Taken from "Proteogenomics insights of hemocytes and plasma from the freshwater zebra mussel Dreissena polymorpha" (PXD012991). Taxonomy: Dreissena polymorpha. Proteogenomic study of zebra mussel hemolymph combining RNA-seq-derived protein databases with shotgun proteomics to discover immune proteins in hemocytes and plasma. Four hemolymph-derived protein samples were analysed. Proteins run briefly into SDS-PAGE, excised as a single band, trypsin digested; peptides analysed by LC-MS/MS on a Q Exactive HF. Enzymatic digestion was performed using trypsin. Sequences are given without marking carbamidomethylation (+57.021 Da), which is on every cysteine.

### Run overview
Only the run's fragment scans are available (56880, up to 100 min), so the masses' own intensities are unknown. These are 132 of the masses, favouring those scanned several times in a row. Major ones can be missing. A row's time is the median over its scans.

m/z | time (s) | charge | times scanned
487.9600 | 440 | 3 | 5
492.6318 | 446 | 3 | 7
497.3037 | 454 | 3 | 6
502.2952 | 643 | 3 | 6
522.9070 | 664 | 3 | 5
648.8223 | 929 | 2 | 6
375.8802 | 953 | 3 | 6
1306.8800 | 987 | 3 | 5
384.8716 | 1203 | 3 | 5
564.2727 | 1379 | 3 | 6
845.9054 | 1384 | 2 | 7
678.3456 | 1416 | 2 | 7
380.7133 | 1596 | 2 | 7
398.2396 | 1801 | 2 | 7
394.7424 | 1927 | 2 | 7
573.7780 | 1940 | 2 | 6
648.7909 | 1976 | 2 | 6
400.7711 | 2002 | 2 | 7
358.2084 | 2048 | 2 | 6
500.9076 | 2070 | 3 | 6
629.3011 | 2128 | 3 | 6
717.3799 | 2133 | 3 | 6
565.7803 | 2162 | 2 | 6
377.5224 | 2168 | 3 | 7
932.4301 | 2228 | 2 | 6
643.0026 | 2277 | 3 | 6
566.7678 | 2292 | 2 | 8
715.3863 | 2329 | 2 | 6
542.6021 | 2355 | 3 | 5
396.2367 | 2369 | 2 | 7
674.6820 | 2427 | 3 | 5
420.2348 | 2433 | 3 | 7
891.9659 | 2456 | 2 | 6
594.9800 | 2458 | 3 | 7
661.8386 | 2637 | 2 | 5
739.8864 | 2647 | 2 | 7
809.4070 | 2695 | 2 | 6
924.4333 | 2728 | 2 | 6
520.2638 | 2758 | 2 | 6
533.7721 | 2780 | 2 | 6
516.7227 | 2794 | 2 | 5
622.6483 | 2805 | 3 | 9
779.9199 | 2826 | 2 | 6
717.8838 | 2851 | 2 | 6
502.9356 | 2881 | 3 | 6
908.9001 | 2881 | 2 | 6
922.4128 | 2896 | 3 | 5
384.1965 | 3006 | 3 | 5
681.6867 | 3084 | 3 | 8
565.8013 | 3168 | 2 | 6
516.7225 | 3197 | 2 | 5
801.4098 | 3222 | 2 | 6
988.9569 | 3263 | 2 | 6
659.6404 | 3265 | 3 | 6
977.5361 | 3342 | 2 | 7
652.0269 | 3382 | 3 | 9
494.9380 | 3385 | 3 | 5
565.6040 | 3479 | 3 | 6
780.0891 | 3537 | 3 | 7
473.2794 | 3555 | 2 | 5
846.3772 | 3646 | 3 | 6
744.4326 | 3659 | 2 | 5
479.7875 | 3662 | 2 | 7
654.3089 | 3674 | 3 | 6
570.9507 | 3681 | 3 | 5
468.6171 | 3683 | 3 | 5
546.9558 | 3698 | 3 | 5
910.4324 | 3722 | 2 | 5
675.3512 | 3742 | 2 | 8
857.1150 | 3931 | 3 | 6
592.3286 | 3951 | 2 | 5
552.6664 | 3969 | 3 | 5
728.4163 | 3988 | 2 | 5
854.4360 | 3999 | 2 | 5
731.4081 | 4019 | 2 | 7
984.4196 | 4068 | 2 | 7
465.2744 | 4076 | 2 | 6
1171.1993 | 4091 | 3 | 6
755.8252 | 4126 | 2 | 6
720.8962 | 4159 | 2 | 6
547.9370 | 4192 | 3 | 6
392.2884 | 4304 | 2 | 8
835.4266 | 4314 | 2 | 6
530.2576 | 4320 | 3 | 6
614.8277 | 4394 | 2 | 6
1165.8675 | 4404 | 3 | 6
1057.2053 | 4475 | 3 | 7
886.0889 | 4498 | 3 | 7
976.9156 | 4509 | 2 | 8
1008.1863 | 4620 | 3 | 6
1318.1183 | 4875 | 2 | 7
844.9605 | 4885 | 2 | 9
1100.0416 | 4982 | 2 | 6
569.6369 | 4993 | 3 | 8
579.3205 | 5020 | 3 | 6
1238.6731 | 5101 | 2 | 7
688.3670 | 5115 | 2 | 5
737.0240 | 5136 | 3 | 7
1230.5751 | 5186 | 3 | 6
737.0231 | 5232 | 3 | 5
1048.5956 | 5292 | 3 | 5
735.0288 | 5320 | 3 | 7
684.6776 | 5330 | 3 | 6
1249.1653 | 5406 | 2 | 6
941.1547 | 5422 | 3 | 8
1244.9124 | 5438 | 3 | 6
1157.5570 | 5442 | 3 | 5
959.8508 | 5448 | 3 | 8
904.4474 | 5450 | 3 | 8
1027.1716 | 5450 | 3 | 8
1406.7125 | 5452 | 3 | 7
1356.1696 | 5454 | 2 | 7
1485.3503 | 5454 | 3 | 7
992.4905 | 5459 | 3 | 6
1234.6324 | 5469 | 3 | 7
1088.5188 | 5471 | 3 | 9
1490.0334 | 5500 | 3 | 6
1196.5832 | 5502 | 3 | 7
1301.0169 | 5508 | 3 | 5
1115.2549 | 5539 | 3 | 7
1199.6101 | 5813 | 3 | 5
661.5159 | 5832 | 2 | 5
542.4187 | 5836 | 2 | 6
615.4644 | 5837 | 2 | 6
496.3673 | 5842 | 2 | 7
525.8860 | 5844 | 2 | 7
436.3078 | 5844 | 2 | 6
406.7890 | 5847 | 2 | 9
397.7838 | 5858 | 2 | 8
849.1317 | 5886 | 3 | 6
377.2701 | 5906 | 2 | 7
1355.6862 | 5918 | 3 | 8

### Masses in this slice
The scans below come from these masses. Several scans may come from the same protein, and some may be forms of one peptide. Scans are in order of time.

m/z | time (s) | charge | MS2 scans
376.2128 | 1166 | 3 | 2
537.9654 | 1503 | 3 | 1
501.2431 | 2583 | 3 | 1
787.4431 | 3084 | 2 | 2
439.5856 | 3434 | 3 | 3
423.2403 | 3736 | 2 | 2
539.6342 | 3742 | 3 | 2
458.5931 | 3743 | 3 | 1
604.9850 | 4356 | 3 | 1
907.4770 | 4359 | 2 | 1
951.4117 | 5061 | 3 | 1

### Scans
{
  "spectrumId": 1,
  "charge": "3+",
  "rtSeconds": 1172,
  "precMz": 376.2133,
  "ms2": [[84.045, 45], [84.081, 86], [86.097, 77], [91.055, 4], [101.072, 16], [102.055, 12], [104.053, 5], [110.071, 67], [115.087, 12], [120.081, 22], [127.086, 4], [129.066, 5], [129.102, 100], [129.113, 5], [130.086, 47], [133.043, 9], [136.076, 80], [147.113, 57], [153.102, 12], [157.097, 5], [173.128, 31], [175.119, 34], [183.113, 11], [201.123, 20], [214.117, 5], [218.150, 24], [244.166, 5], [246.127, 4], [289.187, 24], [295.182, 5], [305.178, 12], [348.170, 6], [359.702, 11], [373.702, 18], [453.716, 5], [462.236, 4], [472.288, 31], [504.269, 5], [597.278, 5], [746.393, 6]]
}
Matched peaks: y1 +R 175.119 | b2 +TV 201.123 | b2-H2O 183.113 | a2 173.128 | K-NH3 immonium 84.081 | L/I immonium 86.097 | R immonium 129.113
Hits:
1) TVISDGKGPPR	60%
Protein: Calpain catalytic domain-containing protein (DPMN_099114, A0A9D4LEW5), if the peptide is right

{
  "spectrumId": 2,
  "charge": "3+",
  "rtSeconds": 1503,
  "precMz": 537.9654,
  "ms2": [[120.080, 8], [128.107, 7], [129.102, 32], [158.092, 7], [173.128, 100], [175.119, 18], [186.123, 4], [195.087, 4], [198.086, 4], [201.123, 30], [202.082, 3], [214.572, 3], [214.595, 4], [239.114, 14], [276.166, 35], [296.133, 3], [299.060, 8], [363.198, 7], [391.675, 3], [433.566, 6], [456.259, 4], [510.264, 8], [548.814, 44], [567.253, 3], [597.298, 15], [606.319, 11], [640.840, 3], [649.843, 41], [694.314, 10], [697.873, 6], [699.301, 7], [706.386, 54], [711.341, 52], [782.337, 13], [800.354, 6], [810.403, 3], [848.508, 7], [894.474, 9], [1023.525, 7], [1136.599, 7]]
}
Matched peaks: y1 +R 175.119 | y2 +T 276.166 | y8++ 456.259 | y10++ +GK 548.814 | y12++ +SD 649.843 | y12+++ 433.566 | y13++ +I 706.386 | b2 +TV 201.123 | y1-NH3 158.092 | y8-NH3 894.474 | y12-H2O++ 640.840 | y13-NH3++ 697.873 | a2 173.128 | int. GK 186.123
Hits:
1) TVISDGKGPPRVETR	99%
Protein: Calpain catalytic domain-containing protein (DPMN_099114, A0A9D4LEW5)
Likely interfering peptide: THGTSTNTVNSFTSR (3+), giving b2 239.114 | b3 296.133 | y3 363.198 | y4 510.264 | y5 597.298 | b7 699.301 | y6 711.341 | b8 800.354

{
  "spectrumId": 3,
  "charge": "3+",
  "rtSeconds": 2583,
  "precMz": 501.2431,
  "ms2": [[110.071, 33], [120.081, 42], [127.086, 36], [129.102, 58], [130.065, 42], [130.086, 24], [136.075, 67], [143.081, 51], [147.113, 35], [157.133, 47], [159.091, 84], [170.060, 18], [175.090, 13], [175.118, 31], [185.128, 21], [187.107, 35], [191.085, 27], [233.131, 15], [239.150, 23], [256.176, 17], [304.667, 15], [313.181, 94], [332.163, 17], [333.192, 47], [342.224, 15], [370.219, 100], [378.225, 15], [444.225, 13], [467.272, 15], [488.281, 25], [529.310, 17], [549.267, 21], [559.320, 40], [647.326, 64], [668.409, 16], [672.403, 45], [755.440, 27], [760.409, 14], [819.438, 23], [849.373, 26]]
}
Matched peaks: y1 +K 147.113 | y2 +W 333.192 | y4 +SE 549.267 | y7 +GNE 849.373 | b2 +VR 256.176 | b3 +N 370.219 | b4 +P 467.272 | y1-H2O 129.102 | y1-NH3 130.086 | y3-H2O 444.225 | b2-NH3 239.150 | b2-NH3++ 120.081 | a3 342.224 | W immonium 159.091
Hits:
1) VRNPWGNESEWK	99%
Protein: Calpain catalytic domain-containing protein (DPMN_099114, A0A9D4LEW5)

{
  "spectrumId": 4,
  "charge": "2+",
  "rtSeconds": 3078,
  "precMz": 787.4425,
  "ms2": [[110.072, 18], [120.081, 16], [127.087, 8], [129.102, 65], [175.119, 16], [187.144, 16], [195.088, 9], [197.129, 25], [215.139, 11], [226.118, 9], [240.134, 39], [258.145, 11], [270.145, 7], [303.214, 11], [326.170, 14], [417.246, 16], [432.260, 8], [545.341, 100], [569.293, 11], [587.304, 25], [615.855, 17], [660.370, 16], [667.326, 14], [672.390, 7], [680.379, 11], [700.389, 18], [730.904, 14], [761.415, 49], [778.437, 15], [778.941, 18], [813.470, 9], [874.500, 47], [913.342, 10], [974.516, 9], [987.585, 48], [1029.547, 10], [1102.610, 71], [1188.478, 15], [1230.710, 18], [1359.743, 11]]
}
Matched peaks: y3 +REK 432.260 | y4 +I 545.341 | y5 +D 660.370 | y6 +T 761.415 | y7 +L 874.500 | y8 +L 987.585 | y9 +D 1102.610 | y10 +K 1230.710 | y10++ 615.855 | y11 +E 1359.743 | y11++ 680.379 | y12++ +T 730.904 | b2 +LT 215.139 | b5 +EKD 587.304 | b6 +L 700.389 | b7 +L 813.470 | b9 +TD 1029.547 | y1-H2O 129.102 | y2-H2O 258.145 | b2-H2O 197.129 | b3-H2O 326.170 | b5-H2O 569.293 | a2 187.144 | a6 672.390 | p-H2O++ 778.437 | p-H2O++ isotope 778.941
Hits:
1) LTEKDLLTDIREK	99%
Protein: ATP synthase alpha subunit C-terminal domain-containing protein (DPMN_112918, A0A9D4KHR7)

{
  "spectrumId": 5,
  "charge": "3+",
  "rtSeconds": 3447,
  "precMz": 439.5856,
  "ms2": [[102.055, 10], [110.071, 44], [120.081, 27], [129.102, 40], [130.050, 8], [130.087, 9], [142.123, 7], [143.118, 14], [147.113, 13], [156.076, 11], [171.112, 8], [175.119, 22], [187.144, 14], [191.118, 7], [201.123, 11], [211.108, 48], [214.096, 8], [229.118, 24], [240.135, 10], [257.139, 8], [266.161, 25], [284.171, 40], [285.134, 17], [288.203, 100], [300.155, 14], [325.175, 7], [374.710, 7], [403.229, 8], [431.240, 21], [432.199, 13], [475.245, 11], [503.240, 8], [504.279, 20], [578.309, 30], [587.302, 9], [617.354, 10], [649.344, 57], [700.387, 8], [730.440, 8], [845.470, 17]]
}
Compared with scan 4, the neutral mass is about 257.14 Da lighter. The peaks in common include scan 4's b5 and b6. Moved by the same mass: scan 4's y3 to 175.119 (y1 here), y4 to 288.203 (y2 here), y5 to 403.229 (y3 here), y6 to 504.279 (y4 here), y8 to 730.440 (y6 here).
Matched peaks: y1 +R 175.119 | y2 +I 288.203 | y3 +D 403.229 | y4 +T 504.279 | y6 +LL 730.440 | y7 +D 845.470 | b5 587.302 | b6 +L 700.387 | a2 187.144 | E immonium 102.055
Hits:
1) LTEKDLLTDIR	99%
Protein: ATP synthase alpha subunit C-terminal domain-containing protein (DPMN_112918, A0A9D4KHR7)

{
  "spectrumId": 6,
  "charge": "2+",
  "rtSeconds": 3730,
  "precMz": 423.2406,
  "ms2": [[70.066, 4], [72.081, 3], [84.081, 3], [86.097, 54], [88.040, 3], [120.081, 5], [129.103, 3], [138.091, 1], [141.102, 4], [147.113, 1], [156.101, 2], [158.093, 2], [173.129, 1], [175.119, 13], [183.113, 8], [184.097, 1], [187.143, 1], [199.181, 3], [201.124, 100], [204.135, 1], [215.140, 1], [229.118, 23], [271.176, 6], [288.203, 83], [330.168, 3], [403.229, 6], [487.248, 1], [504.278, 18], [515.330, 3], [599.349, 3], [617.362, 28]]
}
Compared with scan 5, the neutral mass is about 471.27 Da lighter. Shared peaks include that scan's y1, y2, y3 and y4. Moved by the same mass: scan 5's b6 to 229.118 (b2 here).
Matched peaks: y1 +R 175.119 | y2 +I 288.203 | y3 +D 403.229 | y4 +T 504.278 | y5 +L 617.362 | b2 +DL 229.118 | y1-NH3 158.093 | y2-NH3 271.176 | y4-NH3 487.248 | y5-H2O 599.349 | a1 88.040 | a2 201.124 | int. LT-CO 187.143 | int. LT 215.140 | int. LTD 330.168 | L/I immonium 86.097
Hits:
1) DLLTDIR	90%
Protein: ATP synthase alpha subunit C-terminal domain-containing protein (DPMN_112918, A0A9D4KHR7)

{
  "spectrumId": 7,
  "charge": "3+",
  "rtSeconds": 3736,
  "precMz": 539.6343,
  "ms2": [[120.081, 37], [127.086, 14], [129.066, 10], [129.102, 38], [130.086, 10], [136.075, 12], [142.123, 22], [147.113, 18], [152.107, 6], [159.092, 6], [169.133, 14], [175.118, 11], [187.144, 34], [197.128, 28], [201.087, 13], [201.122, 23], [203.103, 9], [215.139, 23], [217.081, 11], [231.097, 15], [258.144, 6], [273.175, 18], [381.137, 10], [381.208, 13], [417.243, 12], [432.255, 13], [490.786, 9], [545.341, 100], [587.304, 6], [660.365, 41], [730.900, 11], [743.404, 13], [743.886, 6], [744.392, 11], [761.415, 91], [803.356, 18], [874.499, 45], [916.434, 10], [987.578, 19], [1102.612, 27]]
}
Relative to scan 4, the neutral mass is about 43.01 Da heavier. The peaks in common include scan 4's y3, y4, y5, y6, y7, y8, y9 and y12++. Moved by the same mass: scan 4's b2 to 258.144, b6 to 743.404.
Matched peaks: y1 +K 147.113 | y3 +RE 432.255 | y4 +I 545.341 | y4++ 273.175 | y5 +D 660.365 | y6 +T 761.415 | y6++ 381.208 | y7 +L 874.499 | y8 +L 987.578 | y9 +D 1102.612 | y12++ +TEK 730.900 | b2 +[Carbamyl]-LT 258.144 | b6 743.404 | y1-NH3 130.086 | y6-NH3 744.392 | a1 129.102 | int. LT-CO 187.144 | int. LT-H2O 197.128 | int. TE-CO 203.103 | int. LT 215.139 | int. TD 217.081 | int. TE 231.097
Hits:
1) [Carbamyl]-LTEKDLLTDIREK	60%
2) LTEK[Carbamyl]DLLTDIREK	25%
Localization is not certain.
Protein: ATP synthase alpha subunit C-terminal domain-containing protein (DPMN_112918, A0A9D4KHR7)

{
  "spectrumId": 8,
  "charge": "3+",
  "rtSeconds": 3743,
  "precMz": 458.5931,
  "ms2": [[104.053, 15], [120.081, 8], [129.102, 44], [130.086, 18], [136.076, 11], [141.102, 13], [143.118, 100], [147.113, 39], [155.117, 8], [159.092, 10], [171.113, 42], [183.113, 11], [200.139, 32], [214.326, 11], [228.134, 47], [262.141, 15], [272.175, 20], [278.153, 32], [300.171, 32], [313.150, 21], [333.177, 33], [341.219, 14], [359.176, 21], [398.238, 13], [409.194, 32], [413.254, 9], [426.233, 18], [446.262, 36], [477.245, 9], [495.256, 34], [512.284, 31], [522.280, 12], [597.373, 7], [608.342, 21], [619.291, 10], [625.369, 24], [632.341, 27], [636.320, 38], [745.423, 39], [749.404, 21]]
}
Matched peaks: y1 +K 147.113 | y2 +M 278.153 | y3 +M 409.194 | y4 +I 522.280 | y5 +N 636.320 | y6 +L 749.404 | b2 +KA 200.139 | b4 +PT 398.238 | b5 +N 512.284 | b6 +L 625.369 | y1-H2O 129.102 | y1-NH3 130.086 | y5-NH3 619.291 | b2-NH3 183.113 | b5-NH3 495.256 | b6-NH3 608.342 | a6 597.373 | int. PTN 313.150 | int. NLL 341.219 | int. NIM 359.176 | int. PTNL 426.233 | M immonium 104.053
Hits:
1) KAPTNLLNIMMK	99%
Protein: Calpain catalytic domain-containing protein (DPMN_099114, A0A9D4LEW5)

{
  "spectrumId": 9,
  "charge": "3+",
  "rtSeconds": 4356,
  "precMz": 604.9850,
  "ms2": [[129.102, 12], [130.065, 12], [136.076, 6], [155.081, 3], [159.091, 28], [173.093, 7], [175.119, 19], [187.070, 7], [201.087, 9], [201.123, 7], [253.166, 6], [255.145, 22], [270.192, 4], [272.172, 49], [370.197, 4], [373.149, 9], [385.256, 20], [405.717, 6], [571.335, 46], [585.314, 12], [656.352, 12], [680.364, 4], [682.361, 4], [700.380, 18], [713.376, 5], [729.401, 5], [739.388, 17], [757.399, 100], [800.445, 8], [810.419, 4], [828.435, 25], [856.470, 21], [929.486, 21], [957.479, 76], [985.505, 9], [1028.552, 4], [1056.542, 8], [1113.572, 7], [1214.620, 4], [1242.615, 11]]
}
Matched peaks: y1 +R 175.119 | y2 +P 272.172 | y3 +I 385.256 | y4 +W 571.335 | y5 +E 700.380 | y7 +VG 856.470 | y8 +E 985.505 | b2 +IR 270.192 | b4 +WE 585.314 | b5 +A 656.352 | b6 +T 757.399 | b7 +A 828.435 | b8 +E 957.479 | b9 +V 1056.542 | b10 +G 1113.572 | b11 +E 1242.615 | y2-NH3 255.145 | y5-H2O 682.361 | b2-NH3 253.166 | b6-H2O 739.388 | b6-H2O++ 370.197 | b7-H2O 810.419 | b7-H2O++ 405.717 | a6 729.401 | a7 800.445 | a8 929.486 | a9 1028.552 | a11 1214.620 | int. AT-H2O 155.081 | int. AT 173.093 | int. GE 187.070 | int. EA 201.087 | int. GEW 373.149 | W immonium 159.091
Hits:
1) IRWEATAEVGEWIPR	99%
Protein: Calpain catalytic domain-containing protein (DPMN_099114, A0A9D4LEW5)

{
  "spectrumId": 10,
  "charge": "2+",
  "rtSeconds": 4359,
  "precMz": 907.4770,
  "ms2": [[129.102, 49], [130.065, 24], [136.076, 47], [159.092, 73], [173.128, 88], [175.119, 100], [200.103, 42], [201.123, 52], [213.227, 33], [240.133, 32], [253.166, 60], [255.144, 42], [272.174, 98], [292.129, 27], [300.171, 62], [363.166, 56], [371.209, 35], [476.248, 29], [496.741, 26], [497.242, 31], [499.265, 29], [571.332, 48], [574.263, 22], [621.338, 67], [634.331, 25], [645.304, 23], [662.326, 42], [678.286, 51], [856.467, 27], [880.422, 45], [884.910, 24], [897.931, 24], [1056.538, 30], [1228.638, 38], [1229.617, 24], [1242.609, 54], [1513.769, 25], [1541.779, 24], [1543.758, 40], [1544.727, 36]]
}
Matched peaks: y1 +R 175.119 | y2 +P 272.174 | y4 +WI 571.332 | y7 +VGE 856.467 | y11 1228.638 | y13 +WE 1543.758 | b9 1056.538 | b11 +GE 1242.609 | b13 +WI 1541.779 | y2-NH3 255.144 | b2-NH3 253.166 | a13 1513.769 | W immonium 159.092
Hits:
1) IRWEATAEVGEWIPR at M+1	99%
Protein: Calpain catalytic domain-containing protein (DPMN_099114, A0A9D4LEW5)

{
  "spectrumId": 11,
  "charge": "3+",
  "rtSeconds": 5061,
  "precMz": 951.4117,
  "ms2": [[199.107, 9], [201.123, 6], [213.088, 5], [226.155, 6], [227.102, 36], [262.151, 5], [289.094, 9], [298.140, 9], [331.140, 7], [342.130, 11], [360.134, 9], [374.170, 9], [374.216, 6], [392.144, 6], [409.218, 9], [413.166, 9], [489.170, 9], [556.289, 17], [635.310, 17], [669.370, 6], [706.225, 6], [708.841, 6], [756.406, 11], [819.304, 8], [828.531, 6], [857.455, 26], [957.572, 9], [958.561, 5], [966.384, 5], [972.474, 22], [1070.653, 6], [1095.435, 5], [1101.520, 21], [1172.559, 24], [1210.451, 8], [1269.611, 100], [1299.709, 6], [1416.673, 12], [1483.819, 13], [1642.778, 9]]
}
Matched peaks: y2 +SR 262.151 | y3 +F 409.218 | y4 +F 556.289 | y5 +I 669.370 | y6 +S 756.406 | y7 +T 857.455 | y8 +D 972.474 | y9 +E 1101.520 | y10 +A 1172.559 | y11 +P 1269.611 | y11++ 635.310 | y12 +F 1416.673 | y12++ 708.841 | y14 +PE 1642.778 | b2 +CQ 289.094 | b3 +A 360.134 | b4 +E 489.170 | b6 +GC 706.225 | b7 +L 819.304 | b8 +F 966.384 | b9 +E 1095.435 | b10 +D 1210.451 | int. PE-CO 199.107 | int. SI 201.123 | int. DP 213.088 | int. PE 227.102 | int. PAE 298.140 | int. EDP 342.130 | int. PEF 374.170 | int. FED 392.144 | int. PAED 413.166
Hits:
1) CQAEGCLFEDPEFPAEDTSIFFSR	99%
Protein: Calpain catalytic domain-containing protein (DPMN_099114, A0A9D4LEW5)

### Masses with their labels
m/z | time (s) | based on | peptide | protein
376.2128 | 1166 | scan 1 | TVISDGKGPPR (uncertain) | Calpain catalytic domain-containing protein (A0A9D4LEW5), if the peptide is right
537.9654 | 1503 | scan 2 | TVISDGKGPPRVETR | Calpain catalytic domain-containing protein (A0A9D4LEW5)
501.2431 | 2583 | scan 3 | VRNPWGNESEWK | Calpain catalytic domain-containing protein (A0A9D4LEW5)
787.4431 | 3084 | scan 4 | LTEKDLLTDIREK | ATP synthase alpha subunit C-terminal domain-containing protein (A0A9D4KHR7)
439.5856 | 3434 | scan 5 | LTEKDLLTDIR | ATP synthase alpha subunit C-terminal domain-containing protein (A0A9D4KHR7)
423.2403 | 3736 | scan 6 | DLLTDIR | ATP synthase alpha subunit C-terminal domain-containing protein (A0A9D4KHR7)
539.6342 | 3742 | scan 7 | [Carbamyl]-LTEKDLLTDIREK (site uncertain) | ATP synthase alpha subunit C-terminal domain-containing protein (A0A9D4KHR7)
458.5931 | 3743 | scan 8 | KAPTNLLNIMMK | Calpain catalytic domain-containing protein (A0A9D4LEW5)
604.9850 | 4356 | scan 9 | IRWEATAEVGEWIPR | Calpain catalytic domain-containing protein (A0A9D4LEW5)
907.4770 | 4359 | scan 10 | IRWEATAEVGEWIPR at M+1 | Calpain catalytic domain-containing protein (A0A9D4LEW5)
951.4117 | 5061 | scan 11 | CQAEGCLFEDPEFPAEDTSIFFSR | Calpain catalytic domain-containing protein (A0A9D4LEW5)

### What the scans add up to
- Scans 2, 3, 8, 9, 10 and 11: 5 peptides of Calpain catalytic domain-containing protein (DPMN_099114, A0A9D4LEW5). These scans cover residues 11-25, 111-134, 286-297, 354-365 and 430-444 of its 511 residues. Scan 1 may belong here too.
- Scans 4, 5, 6 and 7: 3 peptides of ATP synthase alpha subunit C-terminal domain-containing protein (DPMN_112918, A0A9D4KHR7). These scans cover residues 39-51 of its 77 residues.